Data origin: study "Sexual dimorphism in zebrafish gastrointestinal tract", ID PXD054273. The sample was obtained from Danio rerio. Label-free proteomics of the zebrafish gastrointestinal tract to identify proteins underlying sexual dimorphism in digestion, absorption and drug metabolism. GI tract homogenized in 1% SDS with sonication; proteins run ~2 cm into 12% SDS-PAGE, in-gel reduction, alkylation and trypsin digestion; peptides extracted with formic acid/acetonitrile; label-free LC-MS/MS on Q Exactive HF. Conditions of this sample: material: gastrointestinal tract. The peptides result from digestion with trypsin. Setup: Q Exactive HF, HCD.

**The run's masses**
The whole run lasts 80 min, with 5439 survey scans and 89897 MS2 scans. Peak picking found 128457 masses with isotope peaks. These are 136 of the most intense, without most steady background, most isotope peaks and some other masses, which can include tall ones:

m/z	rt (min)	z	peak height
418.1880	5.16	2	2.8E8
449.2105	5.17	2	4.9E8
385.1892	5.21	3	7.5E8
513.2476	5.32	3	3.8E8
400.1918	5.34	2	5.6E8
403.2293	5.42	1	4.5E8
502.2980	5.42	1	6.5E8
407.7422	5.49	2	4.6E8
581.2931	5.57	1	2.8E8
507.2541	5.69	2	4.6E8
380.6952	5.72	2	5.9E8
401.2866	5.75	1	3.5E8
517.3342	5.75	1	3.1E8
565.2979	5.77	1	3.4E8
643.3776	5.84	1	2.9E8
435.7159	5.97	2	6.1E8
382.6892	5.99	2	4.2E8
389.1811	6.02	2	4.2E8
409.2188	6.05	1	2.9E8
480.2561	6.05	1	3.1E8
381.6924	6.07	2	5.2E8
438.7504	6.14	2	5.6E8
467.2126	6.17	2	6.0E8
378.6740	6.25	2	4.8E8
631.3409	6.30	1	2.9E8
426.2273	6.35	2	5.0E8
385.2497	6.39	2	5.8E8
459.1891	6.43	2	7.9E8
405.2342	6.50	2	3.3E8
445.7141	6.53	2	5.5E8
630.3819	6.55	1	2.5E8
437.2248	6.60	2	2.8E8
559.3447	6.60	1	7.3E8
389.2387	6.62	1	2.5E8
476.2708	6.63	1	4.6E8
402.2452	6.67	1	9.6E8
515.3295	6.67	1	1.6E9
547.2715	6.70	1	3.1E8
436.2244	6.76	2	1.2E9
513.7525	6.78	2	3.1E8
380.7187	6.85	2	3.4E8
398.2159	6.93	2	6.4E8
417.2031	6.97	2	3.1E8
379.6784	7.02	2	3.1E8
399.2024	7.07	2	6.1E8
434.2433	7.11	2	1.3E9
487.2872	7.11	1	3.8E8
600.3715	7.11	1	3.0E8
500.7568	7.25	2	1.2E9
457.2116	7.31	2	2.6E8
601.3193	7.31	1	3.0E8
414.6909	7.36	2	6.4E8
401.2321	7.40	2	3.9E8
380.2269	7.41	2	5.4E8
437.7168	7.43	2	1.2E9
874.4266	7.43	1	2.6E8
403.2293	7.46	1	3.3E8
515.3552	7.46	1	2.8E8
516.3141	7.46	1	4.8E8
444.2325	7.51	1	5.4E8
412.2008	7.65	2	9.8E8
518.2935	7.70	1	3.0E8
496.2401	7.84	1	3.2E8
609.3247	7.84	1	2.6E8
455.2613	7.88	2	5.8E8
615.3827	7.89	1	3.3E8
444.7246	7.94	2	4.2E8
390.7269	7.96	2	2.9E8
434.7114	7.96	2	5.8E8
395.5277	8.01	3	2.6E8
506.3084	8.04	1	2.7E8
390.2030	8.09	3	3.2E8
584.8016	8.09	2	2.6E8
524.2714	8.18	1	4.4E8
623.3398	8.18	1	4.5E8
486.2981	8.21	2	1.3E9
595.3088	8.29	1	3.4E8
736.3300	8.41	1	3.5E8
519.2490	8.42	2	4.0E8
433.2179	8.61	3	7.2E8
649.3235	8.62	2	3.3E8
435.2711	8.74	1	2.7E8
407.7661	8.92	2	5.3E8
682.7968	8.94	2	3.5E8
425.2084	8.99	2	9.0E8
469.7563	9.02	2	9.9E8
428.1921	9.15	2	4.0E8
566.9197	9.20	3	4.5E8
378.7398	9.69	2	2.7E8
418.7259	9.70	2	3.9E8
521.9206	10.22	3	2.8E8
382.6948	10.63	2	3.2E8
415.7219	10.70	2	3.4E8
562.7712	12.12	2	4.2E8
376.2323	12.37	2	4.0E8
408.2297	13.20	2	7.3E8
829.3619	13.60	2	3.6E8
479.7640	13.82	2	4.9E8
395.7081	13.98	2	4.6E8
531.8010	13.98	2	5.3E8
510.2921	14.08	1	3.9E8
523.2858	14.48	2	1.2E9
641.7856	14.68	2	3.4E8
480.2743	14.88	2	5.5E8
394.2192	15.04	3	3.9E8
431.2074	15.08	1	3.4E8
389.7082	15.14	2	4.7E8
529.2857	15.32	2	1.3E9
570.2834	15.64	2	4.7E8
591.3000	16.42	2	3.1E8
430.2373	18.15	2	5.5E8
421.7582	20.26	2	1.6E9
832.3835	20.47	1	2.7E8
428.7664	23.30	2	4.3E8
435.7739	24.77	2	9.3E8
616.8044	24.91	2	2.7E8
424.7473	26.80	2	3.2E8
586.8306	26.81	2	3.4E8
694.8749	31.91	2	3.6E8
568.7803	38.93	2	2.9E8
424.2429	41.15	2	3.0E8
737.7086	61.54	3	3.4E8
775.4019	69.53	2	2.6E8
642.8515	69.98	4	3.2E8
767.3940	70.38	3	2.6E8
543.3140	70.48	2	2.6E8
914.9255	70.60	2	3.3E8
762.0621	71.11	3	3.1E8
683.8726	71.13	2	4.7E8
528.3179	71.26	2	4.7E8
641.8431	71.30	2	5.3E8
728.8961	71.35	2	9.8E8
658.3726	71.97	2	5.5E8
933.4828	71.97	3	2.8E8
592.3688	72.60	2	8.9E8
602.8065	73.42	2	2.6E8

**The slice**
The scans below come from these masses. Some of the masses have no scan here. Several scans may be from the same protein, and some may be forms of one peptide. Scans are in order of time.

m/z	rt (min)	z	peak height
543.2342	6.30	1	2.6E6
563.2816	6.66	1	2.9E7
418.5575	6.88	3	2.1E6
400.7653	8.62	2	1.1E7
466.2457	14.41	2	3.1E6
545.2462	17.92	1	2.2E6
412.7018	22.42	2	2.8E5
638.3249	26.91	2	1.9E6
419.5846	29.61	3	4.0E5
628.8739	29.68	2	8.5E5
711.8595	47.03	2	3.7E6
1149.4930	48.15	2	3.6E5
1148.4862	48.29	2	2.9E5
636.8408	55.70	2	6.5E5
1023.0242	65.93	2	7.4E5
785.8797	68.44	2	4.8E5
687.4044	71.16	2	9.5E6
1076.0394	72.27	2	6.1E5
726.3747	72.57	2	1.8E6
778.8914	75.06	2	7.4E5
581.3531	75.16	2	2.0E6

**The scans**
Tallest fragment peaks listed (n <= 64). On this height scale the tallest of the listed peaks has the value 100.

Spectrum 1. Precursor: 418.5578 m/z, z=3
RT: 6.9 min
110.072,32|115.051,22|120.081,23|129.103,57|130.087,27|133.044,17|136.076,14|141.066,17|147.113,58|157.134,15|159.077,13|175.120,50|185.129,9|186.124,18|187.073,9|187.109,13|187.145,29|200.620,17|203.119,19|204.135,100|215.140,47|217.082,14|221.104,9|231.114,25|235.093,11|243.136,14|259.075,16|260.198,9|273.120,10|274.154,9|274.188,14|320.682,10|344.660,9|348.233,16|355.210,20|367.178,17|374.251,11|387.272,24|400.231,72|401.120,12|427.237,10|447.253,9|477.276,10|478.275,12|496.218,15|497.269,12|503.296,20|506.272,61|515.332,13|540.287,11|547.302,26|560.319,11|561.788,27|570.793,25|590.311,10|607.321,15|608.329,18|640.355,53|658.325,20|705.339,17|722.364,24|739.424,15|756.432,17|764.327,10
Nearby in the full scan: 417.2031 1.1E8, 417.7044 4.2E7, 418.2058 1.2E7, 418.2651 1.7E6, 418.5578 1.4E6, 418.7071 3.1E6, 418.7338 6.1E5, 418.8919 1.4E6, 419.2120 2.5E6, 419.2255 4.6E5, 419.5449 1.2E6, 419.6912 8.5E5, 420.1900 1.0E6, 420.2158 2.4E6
Rank 1: LEGTNVHEAKR
ID confidence: 0.99
Other possibilities: -
Protein: Succinate--CoA ligase [GDP-forming] subunit beta, mitochondrial (suclg2, F1R7X5)
Fragment annotation: 110.072 -> imm(H), 175.120 -> y1, 215.140 -> a2, 243.136 -> b2, 273.120 -> internal GTN, 320.682 -> y5^2, 374.251 -> y3, 427.237 -> y7^2, 497.269 -> y9-18^2, 503.296 -> y4, 506.272 -> y9^2, 561.788 -> y10-18^2, 570.793 -> y10^2, 640.355 -> y5, 739.424 -> y6

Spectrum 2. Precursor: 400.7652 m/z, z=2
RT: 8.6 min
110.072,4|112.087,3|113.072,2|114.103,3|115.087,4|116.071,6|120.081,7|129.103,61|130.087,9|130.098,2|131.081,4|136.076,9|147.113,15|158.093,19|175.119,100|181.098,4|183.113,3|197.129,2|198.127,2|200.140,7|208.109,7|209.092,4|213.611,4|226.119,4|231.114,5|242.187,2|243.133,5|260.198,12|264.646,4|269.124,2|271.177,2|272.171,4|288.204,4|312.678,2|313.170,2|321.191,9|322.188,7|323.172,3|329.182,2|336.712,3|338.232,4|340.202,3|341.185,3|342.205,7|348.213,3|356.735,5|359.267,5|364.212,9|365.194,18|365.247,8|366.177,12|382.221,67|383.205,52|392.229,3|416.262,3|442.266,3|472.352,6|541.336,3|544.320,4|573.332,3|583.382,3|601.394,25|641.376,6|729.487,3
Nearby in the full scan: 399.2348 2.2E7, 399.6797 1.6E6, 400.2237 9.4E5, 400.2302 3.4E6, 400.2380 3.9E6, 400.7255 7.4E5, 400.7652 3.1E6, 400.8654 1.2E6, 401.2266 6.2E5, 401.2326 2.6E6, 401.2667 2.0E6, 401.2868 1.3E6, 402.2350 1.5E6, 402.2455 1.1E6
Rank 1: AKEIVLK
ID confidence: 0.99
Other possibilities: -
Protein: Succinate--CoA ligase [GDP-forming] subunit beta, mitochondrial (suclg2, F1R7X5)
Fragment annotation: 129.103 -> y1-18, 130.087 -> y1-17, 147.113 -> y1, 183.113 -> b2-17, 200.140 -> b2, 242.187 -> y2-18, 260.198 -> y2, 329.182 -> b3, 356.735 -> y6-17^2, 359.267 -> y3, 365.247 -> y6^2, 442.266 -> b4, 472.352 -> y4, 541.336 -> b5, 583.382 -> y5-18, 601.394 -> y5, 729.487 -> y6

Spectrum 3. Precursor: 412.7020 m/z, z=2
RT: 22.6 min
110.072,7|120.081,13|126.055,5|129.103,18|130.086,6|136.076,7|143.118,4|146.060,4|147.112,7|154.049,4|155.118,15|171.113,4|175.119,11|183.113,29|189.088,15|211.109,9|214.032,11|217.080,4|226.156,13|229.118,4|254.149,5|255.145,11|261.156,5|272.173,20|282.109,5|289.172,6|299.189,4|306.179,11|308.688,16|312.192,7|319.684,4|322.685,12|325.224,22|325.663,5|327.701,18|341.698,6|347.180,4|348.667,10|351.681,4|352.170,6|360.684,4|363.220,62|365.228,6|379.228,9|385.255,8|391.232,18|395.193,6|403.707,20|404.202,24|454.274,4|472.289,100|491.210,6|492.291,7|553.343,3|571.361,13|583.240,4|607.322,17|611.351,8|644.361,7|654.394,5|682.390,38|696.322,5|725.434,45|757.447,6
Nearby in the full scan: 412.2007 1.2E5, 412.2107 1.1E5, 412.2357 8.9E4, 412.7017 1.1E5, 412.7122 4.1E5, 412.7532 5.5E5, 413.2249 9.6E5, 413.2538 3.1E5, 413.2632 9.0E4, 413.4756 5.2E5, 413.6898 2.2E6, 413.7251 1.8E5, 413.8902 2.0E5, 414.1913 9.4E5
Rank 1: SEDFLGR as its M+1 isotope
ID confidence: 0.15
Other possibilities: DTDFLGR as its M+1 isotope, 0.15; none of these, 0.70
Fragment annotation (best match): 120.081 -> imm(F), 175.119 -> y1, 189.088 -> a2, 217.080 -> b2, 492.291 -> y4, 607.322 -> y5

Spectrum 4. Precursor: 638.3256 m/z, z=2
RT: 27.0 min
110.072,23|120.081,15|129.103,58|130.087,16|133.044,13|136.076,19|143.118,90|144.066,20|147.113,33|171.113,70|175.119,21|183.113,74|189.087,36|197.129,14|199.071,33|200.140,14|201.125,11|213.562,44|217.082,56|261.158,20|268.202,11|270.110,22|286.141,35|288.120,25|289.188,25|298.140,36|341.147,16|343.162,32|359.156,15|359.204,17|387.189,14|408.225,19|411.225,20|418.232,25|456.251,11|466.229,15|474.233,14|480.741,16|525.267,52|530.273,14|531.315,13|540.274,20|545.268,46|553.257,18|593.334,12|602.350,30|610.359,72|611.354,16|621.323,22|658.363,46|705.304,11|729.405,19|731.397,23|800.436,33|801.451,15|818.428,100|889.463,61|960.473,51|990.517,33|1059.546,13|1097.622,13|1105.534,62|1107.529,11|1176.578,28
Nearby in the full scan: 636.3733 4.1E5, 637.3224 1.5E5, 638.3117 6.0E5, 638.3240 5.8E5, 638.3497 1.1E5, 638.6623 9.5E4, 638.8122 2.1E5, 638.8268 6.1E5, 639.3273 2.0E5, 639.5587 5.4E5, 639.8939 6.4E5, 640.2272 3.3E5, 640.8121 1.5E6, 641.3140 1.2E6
Rank 1: VADTASEALEAAK
ID confidence: 0.99
Other possibilities: -
Protein: Succinate--CoA ligase [GDP-forming] subunit beta, mitochondrial (suclg2, F1R7X5)
Fragment annotation: 129.103 -> y1-18, 130.087 -> y1-17, 143.118 -> a2, 147.113 -> y1, 171.113 -> b2, 200.140 -> y2-18, 201.125 -> y2-17, 270.110 -> internal ADT-18, 286.141 -> b3, 288.120 -> internal ADT, 289.188 -> y3, 359.156 -> internal ADTA, 387.189 -> b4, 418.232 -> y4, 531.315 -> y5, 602.350 -> y6, 731.397 -> y7, 818.428 -> y8, 889.463 -> y9, 990.517 -> y10, 1105.534 -> y11, 1176.578 -> y12

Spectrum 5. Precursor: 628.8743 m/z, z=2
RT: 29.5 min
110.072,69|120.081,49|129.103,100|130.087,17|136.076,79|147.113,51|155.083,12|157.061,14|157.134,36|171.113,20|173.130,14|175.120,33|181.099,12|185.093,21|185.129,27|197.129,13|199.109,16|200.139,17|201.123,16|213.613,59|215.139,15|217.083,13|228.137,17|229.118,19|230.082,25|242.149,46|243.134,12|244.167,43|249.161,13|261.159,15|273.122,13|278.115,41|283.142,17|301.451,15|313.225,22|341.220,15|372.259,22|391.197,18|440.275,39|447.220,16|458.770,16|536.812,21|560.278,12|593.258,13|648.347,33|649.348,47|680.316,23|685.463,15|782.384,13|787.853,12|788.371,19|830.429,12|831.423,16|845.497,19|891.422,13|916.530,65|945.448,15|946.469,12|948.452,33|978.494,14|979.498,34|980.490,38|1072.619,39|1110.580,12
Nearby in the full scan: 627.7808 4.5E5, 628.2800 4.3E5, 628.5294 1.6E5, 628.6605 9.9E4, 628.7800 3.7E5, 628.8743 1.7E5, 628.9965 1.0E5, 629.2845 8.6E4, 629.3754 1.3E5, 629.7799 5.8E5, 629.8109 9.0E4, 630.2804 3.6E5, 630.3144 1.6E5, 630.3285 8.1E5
Rank 1: ALGVAC[Carbamidomethyl]SIIKPK
ID confidence: 0.99
Other possibilities: -
Protein: Pyruvate dehydrogenase phosphatase regulatory subunit, mitochondrial (pdpr, E7FC79)
Fragment annotation: 129.103 -> y1-18, 130.087 -> y1-17, 147.113 -> y1, 157.134 -> a2, 185.129 -> b2, 228.137 -> internal GVA, 242.149 -> b3, 244.167 -> y2, 313.225 -> a4, 341.220 -> b4, 372.259 -> y3, 458.770 -> y8^2, 536.812 -> y10^2, 685.463 -> y6, 845.497 -> y7, 916.530 -> y8, 1072.619 -> y10

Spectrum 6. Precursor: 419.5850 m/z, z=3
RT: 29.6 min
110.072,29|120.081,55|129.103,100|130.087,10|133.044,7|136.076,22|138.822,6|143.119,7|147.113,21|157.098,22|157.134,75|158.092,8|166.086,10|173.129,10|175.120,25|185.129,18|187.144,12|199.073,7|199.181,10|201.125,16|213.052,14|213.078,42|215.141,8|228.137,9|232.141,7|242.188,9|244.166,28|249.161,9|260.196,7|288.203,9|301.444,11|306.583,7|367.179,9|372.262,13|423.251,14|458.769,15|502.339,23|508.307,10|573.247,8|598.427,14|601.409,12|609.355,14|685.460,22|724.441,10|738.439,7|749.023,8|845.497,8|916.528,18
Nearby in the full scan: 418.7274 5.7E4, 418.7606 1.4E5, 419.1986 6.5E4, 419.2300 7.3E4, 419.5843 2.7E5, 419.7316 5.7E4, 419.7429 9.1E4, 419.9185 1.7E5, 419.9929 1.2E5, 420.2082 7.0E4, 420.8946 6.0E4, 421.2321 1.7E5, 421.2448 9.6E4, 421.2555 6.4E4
The same neutral mass as scan 5, at another charge and at about the same time. Recurring here: scan 5's b2, y1, y2, y3, y6, y7, y8 and y8^2.
Rank 1: ALGVAC[Carbamidomethyl]SIIKPK
ID confidence: 0.99
Other possibilities: -
Protein: Pyruvate dehydrogenase phosphatase regulatory subunit, mitochondrial (pdpr, E7FC79)
Fragment annotation: 129.103 -> y1-18, 130.087 -> y1-17, 133.044 -> imm(C(cam)), 147.113 -> y1, 157.134 -> a2, 185.129 -> b2, 228.137 -> internal GVA, 244.166 -> y2, 372.262 -> y3, 423.251 -> y7^2, 458.769 -> y8^2, 508.307 -> y9^2, 598.427 -> y5, 685.460 -> y6, 845.497 -> y7, 916.528 -> y8

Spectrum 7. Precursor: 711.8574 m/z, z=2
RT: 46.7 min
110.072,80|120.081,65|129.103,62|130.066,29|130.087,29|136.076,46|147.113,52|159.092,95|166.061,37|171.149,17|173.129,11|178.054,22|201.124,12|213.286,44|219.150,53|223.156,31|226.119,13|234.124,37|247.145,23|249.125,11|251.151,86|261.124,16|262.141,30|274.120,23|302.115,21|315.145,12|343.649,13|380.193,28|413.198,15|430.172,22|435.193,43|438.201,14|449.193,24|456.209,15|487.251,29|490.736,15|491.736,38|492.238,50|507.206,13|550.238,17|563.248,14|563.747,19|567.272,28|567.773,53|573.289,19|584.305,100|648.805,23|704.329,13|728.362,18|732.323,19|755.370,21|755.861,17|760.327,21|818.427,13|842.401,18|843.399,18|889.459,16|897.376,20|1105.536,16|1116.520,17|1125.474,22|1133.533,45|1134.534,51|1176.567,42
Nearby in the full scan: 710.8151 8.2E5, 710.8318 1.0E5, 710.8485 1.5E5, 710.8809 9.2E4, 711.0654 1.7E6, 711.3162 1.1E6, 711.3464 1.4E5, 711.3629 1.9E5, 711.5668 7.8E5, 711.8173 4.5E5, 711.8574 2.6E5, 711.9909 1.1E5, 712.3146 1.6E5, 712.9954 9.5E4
Against scan 4, this peptide measures about 147.06 Da heavier. Shared peaks include that scan's y1, y8, y9, y11 and y12.
Rank 1: FVADTASEALEAAK
ID confidence: 0.80
Other possibilities: none of these, 0.20
Protein: Succinate--CoA ligase [GDP-forming] subunit beta, mitochondrial (suclg2, F1R7X5), if the peptide is right
Fragment annotation: 120.081 -> imm(F), 129.103 -> y1-18, 130.087 -> y1-17, 147.113 -> y1, 201.124 -> y2-17, 219.150 -> a2, 247.145 -> b2, 487.251 -> y10-17^2, 818.427 -> y8, 889.459 -> y9, 1105.536 -> y11, 1116.520 -> b11-18, 1134.534 -> b11, 1176.567 -> y12

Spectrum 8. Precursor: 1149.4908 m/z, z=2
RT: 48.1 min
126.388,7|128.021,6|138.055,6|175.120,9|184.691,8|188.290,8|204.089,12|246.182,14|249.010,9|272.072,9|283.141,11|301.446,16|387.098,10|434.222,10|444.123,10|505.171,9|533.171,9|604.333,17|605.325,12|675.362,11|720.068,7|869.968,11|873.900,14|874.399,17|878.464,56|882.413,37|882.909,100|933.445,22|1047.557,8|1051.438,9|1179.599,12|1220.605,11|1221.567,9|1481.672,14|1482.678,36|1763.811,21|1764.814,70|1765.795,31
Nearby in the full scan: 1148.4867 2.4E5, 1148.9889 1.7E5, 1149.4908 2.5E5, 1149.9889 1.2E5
Rank 1: EC[Carbamidomethyl]DGAPGQTC[Carbamidomethyl]SSIEEAGLC[Carbamidomethyl]VR as its M+2 isotope
ID confidence: 0.90
Other possibilities: -
Protein: Acetyl-coenzyme A transporter 1 (slc33a1, B8JLW5)
Fragment annotation: 175.120 -> y1, 272.072 -> b2-18, 283.141 -> internal PGQ, 387.098 -> b3-18, 434.222 -> y3, 444.123 -> b4-18, 505.171 -> a5, 533.171 -> b5, 604.333 -> y5, 675.362 -> y6, 873.900 -> y16-17^2, 874.399 -> y16-17^2 isotope, 882.413 -> y16^2, 882.909 -> y16^2 isotope, 933.445 -> y8, 1220.605 -> y11, 1481.672 -> y13, 1482.678 -> y13 isotope, 1763.811 -> y16, 1764.814 -> y16 isotope

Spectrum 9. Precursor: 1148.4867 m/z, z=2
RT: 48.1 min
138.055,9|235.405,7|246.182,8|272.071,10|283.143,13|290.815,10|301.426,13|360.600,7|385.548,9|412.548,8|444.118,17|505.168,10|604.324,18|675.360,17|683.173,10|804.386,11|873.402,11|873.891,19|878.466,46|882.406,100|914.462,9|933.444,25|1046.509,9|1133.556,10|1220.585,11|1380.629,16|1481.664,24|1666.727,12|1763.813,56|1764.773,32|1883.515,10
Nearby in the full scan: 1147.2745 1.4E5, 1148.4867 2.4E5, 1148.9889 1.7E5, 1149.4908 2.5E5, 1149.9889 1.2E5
Rank 1: EC[Carbamidomethyl]DGAPGQTC[Carbamidomethyl]SSIEEAGLC[Carbamidomethyl]VR
ID confidence: 0.90
Other possibilities: -
Protein: Acetyl-coenzyme A transporter 1 (slc33a1, B8JLW5)
Fragment annotation: 272.071 -> b2-18, 444.118 -> b4-18, 604.324 -> y5, 675.360 -> y6, 873.402 -> y16-18^2, 873.891 -> y16-17^2, 882.406 -> y16^2, 933.444 -> y8, 1133.556 -> y10, 1220.585 -> y11, 1380.629 -> y12, 1481.664 -> y13, 1666.727 -> y15, 1763.813 -> y16

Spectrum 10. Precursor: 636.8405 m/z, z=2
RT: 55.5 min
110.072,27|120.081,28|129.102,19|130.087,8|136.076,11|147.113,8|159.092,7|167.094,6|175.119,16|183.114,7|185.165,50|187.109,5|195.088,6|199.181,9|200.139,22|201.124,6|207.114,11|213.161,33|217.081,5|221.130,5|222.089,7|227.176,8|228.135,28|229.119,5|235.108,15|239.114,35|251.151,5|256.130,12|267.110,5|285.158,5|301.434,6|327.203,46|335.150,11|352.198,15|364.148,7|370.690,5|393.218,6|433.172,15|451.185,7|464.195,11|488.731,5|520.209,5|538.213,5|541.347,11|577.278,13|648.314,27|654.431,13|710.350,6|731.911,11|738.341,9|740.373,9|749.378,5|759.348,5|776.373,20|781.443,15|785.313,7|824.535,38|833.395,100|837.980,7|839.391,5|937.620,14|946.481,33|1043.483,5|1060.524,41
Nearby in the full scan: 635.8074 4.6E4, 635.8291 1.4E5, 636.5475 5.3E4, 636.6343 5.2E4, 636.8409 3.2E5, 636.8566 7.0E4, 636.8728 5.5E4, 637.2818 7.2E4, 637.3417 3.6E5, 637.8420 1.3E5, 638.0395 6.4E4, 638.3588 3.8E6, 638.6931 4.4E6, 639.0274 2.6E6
Rank 1: VLNLGQALEC[Carbamidomethyl]R
ID confidence: 0.99
Other possibilities: -
Protein: THO complex subunit 2 (thoc2, F1QXF4)
Fragment annotation: 175.119 -> y1, 185.165 -> a2, 200.139 -> internal LN-28, 213.161 -> b2, 228.135 -> internal LN, 285.158 -> internal NLG, 327.203 -> b3, 335.150 -> y2, 464.195 -> y3, 577.278 -> y4, 648.314 -> y5, 759.348 -> y6-17, 776.373 -> y6, 833.395 -> y7, 946.481 -> y8, 1060.524 -> y9

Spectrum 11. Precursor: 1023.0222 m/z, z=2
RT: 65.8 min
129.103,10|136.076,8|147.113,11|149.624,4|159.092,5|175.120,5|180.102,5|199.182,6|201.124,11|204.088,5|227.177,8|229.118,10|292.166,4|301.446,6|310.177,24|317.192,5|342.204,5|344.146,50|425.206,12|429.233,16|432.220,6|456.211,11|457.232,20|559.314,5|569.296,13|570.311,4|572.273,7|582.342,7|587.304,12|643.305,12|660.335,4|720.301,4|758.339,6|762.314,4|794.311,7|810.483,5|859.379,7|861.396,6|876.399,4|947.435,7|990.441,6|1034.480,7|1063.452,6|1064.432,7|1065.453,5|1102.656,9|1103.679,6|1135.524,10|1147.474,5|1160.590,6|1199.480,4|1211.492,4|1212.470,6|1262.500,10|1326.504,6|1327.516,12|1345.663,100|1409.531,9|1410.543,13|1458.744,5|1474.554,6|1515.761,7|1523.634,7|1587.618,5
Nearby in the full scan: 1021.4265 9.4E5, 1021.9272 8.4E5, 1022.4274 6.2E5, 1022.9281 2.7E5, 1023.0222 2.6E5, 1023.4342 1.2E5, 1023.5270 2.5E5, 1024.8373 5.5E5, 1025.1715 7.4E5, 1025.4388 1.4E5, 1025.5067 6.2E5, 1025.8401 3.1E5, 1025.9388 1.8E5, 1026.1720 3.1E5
Rank 1: ILSESGLPITSATDLDDAAR
ID confidence: 0.99
Other possibilities: -
Protein: Succinate--CoA ligase [GDP-forming] subunit beta, mitochondrial (suclg2, F1R7X5)
Fragment annotation: 175.120 -> y1, 199.182 -> a2, 227.177 -> b2, 317.192 -> y3, 344.146 -> internal DLD, 432.220 -> y4, 569.296 -> b6-18, 587.304 -> b6, 643.305 -> y6-17, 660.335 -> y6, 758.339 -> y7-17, 859.379 -> y8-17, 876.399 -> y8, 947.435 -> y9, 1034.480 -> y10, 1135.524 -> y11, 1345.663 -> y13, 1458.744 -> y14, 1515.761 -> y15

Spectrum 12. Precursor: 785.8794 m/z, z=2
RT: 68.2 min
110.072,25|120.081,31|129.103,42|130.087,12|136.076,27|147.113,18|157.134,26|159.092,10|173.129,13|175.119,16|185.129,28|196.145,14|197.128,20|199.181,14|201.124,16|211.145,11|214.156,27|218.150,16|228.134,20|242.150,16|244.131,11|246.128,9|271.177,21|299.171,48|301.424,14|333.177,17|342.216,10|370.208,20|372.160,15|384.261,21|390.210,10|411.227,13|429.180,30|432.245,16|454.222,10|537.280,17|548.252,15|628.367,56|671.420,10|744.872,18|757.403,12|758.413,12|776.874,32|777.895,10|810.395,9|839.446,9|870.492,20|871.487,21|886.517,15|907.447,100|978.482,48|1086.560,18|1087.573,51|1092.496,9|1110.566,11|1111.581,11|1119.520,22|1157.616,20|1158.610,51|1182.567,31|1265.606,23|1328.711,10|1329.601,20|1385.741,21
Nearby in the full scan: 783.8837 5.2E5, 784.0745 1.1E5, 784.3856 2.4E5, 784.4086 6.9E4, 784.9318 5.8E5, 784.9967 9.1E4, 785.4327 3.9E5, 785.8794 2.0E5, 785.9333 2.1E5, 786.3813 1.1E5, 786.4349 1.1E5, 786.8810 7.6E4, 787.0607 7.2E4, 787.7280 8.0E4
Rank 1: QIM[Oxidation]GFAPC[Carbamidomethyl]IFTGGR
ID confidence: 0.99
Other possibilities: -
Protein: Acyltransferase (mogat3b, A2BHM7)
Fragment annotation: 120.081 -> imm(F), 175.119 -> y1, 214.156 -> a2, 242.150 -> b2, 372.160 -> b3-17, 390.210 -> y4, 429.180 -> b4-17, 454.222 -> y8^2, 537.280 -> y5, 776.874 -> prec-18^2, 810.395 -> y7, 907.447 -> y8, 978.482 -> y9, 1182.567 -> y11, 1265.606 -> y12-64, 1329.601 -> y12

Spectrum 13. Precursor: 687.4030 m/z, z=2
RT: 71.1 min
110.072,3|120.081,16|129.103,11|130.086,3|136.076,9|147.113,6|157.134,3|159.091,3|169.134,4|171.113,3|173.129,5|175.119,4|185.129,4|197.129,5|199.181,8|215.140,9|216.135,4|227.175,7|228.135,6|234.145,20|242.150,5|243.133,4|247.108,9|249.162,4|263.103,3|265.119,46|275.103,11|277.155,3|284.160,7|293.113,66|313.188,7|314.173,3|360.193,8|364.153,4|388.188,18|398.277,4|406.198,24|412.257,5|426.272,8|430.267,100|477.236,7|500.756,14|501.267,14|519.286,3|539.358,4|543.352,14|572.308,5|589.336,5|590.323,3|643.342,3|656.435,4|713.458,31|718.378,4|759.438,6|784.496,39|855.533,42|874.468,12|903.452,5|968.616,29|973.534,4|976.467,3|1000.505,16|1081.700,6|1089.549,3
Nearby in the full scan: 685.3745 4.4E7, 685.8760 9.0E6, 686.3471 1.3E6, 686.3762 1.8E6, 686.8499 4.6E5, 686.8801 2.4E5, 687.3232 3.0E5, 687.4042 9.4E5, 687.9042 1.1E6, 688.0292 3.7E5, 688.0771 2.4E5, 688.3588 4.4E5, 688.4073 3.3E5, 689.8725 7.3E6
Rank 1: EYILAAGLLPVSK
ID confidence: 0.99
Other possibilities: -
Protein: Acyltransferase (mogat3b, A2BHM7)
Fragment annotation: 129.103 -> y1-18, 130.086 -> y1-17, 136.076 -> imm(Y), 147.113 -> y1, 157.134 -> internal LA-28, 169.134 -> internal PV-28, 171.113 -> internal GL, 185.129 -> internal LA, 197.129 -> internal PV, 199.181 -> internal IL-28, 216.135 -> y2-18, 227.175 -> internal IL, 234.145 -> y2, 242.150 -> internal AGL, 249.162 -> internal YI-28, 265.119 -> a2, 275.103 -> b2-18, 277.155 -> internal YI, 284.160 -> internal PVS, 293.113 -> b2, 313.188 -> internal LAAG, 388.188 -> b3-18, 406.198 -> b3, 412.257 -> y4-18, 430.267 -> y4, 501.267 -> b4-18, 519.286 -> b4, 543.352 -> y5, 572.308 -> b5-18, 590.323 -> b5, 643.342 -> b6-18, 656.435 -> y6, 713.458 -> y7, 718.378 -> b7, 784.496 -> y8, 855.533 -> y9, 968.616 -> y10, 1081.700 -> y11

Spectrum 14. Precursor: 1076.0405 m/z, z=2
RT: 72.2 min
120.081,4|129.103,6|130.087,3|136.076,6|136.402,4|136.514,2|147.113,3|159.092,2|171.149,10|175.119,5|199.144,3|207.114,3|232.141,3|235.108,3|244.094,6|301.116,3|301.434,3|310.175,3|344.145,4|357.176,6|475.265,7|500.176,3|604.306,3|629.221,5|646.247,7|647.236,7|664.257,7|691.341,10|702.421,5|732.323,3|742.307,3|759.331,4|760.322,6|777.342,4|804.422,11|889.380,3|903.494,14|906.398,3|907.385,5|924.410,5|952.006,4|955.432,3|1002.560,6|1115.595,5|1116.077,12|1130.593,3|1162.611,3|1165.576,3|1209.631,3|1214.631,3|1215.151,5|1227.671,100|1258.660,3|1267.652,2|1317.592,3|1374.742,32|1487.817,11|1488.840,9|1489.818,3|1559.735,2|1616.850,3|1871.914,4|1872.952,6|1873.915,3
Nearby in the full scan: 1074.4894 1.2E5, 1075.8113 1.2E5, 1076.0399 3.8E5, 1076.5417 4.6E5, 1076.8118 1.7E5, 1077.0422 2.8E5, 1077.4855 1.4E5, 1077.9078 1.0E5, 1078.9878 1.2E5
Rank 1: SFGENELFPQVVLSEGSVGR
ID confidence: 0.99
Other possibilities: -
Protein: Acyltransferase (mogat3b, A2BHM7)
Fragment annotation: 120.081 -> imm(F), 171.149 -> internal VV-28, 175.119 -> y1, 199.144 -> internal VV, 207.114 -> a2, 232.141 -> y2, 235.108 -> b2, 244.094 -> internal EN, 301.116 -> internal GEN, 357.176 -> internal NEL, 475.265 -> y5, 604.306 -> y6, 646.247 -> b6-18, 647.236 -> b6-17, 664.257 -> b6, 691.341 -> y7, 759.331 -> b7-18, 760.322 -> b7-17, 777.342 -> b7, 804.422 -> y8, 903.494 -> y9, 906.398 -> b8-18, 907.385 -> b8-17, 924.410 -> b8, 1002.560 -> y10, 1227.671 -> y12, 1374.742 -> y13, 1487.817 -> y14

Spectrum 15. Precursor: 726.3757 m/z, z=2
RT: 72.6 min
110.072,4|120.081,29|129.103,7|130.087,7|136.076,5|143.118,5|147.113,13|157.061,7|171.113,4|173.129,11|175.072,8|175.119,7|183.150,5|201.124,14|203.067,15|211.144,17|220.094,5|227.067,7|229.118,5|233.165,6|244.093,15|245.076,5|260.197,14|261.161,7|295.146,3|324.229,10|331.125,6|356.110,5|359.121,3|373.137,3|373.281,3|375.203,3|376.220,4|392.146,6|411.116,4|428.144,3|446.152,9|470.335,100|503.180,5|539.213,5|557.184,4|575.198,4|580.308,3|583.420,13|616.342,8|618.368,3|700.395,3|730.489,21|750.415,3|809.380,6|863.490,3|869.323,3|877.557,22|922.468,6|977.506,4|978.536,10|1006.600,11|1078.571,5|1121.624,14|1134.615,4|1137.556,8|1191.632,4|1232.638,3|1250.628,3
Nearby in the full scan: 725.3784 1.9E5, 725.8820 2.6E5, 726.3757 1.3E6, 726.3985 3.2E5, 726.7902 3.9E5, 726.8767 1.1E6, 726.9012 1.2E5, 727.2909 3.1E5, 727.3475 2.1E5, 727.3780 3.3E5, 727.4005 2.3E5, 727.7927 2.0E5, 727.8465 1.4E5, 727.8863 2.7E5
Rank 1: SDQDEFFIPLIK
ID confidence: 0.99
Other possibilities: -
Protein: THO complex subunit 2 (thoc2, F1QXF4)
Fragment annotation: 120.081 -> imm(F), 129.103 -> y1-18, 130.087 -> y1-17, 147.113 -> y1, 175.072 -> a2, 183.150 -> internal IP-28, 203.067 -> b2, 211.144 -> internal IP, 227.067 -> internal DE-18, 233.165 -> internal FI-28, 244.093 -> internal DQ, 245.076 -> internal DE, 260.197 -> y2, 261.161 -> internal FI, 295.146 -> internal FF, 324.229 -> internal IPL, 331.125 -> b3, 359.121 -> internal DQD, 373.137 -> internal QDE, 373.281 -> y3, 392.146 -> internal DEF, 428.144 -> b4-18, 446.152 -> b4, 470.335 -> y4, 539.213 -> internal DEFF, 557.184 -> b5-18, 575.198 -> b5, 583.420 -> y5, 616.342 -> y10-18^2, 730.489 -> y6, 877.557 -> y7, 1006.600 -> y8, 1121.624 -> y9

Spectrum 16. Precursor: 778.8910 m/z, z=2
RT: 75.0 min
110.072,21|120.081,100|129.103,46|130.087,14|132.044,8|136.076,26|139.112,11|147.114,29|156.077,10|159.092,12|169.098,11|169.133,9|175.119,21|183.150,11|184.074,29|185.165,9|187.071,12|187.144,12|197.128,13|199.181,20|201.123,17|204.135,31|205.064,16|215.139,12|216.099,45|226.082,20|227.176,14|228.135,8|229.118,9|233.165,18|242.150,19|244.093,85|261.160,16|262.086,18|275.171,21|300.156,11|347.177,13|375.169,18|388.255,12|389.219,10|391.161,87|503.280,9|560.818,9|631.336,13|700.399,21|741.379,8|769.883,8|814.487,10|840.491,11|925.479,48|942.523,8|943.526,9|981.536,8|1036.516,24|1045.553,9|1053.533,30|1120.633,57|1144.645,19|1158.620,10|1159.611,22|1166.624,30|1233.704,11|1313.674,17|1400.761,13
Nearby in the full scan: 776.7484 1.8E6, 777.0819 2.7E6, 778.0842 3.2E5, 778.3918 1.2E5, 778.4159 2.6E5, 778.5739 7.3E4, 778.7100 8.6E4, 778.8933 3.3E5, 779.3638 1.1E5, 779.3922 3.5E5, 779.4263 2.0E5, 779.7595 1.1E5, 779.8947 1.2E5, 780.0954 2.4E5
Rank 1: NEFLQFFQDLAGK
ID confidence: 0.99
Other possibilities: -
Protein: THO complex subunit 2 (thoc2, F1QXF4)
Fragment annotation: 120.081 -> imm(F), 129.103 -> y1-18, 130.087 -> y1-17, 147.114 -> y1, 201.123 -> internal DL-28, 204.135 -> y2, 216.099 -> a2, 226.082 -> b2-18, 229.118 -> internal DL, 233.165 -> internal FL-28, 242.150 -> internal LQ, 244.093 -> b2, 261.160 -> internal FL, 275.171 -> y3, 300.156 -> internal DLA, 388.255 -> y4, 389.219 -> internal FLQ, 391.161 -> b3, 503.280 -> y5, 631.336 -> y6, 769.883 -> prec-18^2, 925.479 -> y8, 1036.516 -> y9-17, 1053.533 -> y9, 1166.624 -> y10, 1313.674 -> y11

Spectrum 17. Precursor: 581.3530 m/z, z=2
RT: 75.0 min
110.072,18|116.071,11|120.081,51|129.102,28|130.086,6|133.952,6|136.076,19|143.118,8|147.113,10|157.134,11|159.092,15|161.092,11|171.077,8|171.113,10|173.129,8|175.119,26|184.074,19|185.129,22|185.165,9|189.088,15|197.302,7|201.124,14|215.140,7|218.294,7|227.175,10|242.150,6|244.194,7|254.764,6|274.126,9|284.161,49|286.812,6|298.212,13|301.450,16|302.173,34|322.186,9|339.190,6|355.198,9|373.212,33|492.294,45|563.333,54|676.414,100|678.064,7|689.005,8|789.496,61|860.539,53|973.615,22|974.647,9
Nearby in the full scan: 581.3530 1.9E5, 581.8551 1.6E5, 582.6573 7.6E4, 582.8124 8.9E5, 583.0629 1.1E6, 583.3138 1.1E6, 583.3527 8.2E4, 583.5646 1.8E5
Rank 1: STLAILAGLFR
ID confidence: 0.99
Other possibilities: -
Protein: Acyltransferase (mogat3b, A2BHM7)
Fragment annotation: 120.081 -> imm(F), 143.118 -> internal GL-28, 157.134 -> internal LA-28, 161.092 -> a2, 171.077 -> b2-18, 171.113 -> internal GL, 175.119 -> y1, 185.129 -> internal LA, 189.088 -> b2, 215.140 -> internal TL, 227.175 -> internal IL, 242.150 -> internal LAG, 284.161 -> b3-18, 298.212 -> internal LAI, 302.173 -> b3, 322.186 -> y2, 355.198 -> b4-18, 373.212 -> b4, 492.294 -> y4, 563.333 -> y5, 676.414 -> y6, 789.496 -> y7, 860.539 -> y8, 973.615 -> y9

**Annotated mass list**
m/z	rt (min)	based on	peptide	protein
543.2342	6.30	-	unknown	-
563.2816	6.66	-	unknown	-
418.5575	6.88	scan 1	LEGTNVHEAKR	suclg2
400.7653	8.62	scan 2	AKEIVLK	suclg2
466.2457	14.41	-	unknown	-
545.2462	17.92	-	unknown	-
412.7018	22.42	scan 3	SEDFLGR as its M+1 isotope (only a guess)	-
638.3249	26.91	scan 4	VADTASEALEAAK	suclg2
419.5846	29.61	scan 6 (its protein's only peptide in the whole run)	ALGVAC[Carbamidomethyl]SIIKPK	pdpr (rests on one peptide)
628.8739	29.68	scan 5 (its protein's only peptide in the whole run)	ALGVAC[Carbamidomethyl]SIIKPK	pdpr (rests on one peptide)
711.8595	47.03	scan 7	FVADTASEALEAAK (uncertain)	suclg2, if the peptide is right
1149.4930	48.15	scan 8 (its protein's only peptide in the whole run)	EC[Carbamidomethyl]DGAPGQTC[Carbamidomethyl]SSIEEAGLC[Carbamidomethyl]VR as its M+2 isotope	slc33a1 (rests on one peptide)
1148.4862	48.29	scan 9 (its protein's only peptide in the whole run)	EC[Carbamidomethyl]DGAPGQTC[Carbamidomethyl]SSIEEAGLC[Carbamidomethyl]VR	slc33a1 (rests on one peptide)
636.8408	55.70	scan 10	VLNLGQALEC[Carbamidomethyl]R	thoc2
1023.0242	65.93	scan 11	ILSESGLPITSATDLDDAAR	suclg2
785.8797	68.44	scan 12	QIM[Oxidation]GFAPC[Carbamidomethyl]IFTGGR	mogat3b
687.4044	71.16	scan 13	EYILAAGLLPVSK	mogat3b
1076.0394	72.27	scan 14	SFGENELFPQVVLSEGSVGR	mogat3b
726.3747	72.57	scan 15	SDQDEFFIPLIK	thoc2
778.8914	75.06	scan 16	NEFLQFFQDLAGK	thoc2
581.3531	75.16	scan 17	STLAILAGLFR	mogat3b

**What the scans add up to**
- Scans 1, 2, 4 and 11: 4 peptides of Succinate--CoA ligase [GDP-forming] subunit beta, mitochondrial (suclg2, F1R7X5). These scans cover residues 61-73, 77-83 and 393-423 of its 432 residues. Scan 7 may belong here too.
- Scans 10, 15 and 16: 3 peptides of THO complex subunit 2 (thoc2, F1QXF4). These scans cover residues 20-32, 219-230 and 1131-1141 of its 1560 residues.
- Scans 12, 13, 14 and 17: 4 peptides of Acyltransferase (mogat3b, A2BHM7). These scans cover residues 144-154, 160-172, 232-251 and 259-272 of its 336 residues.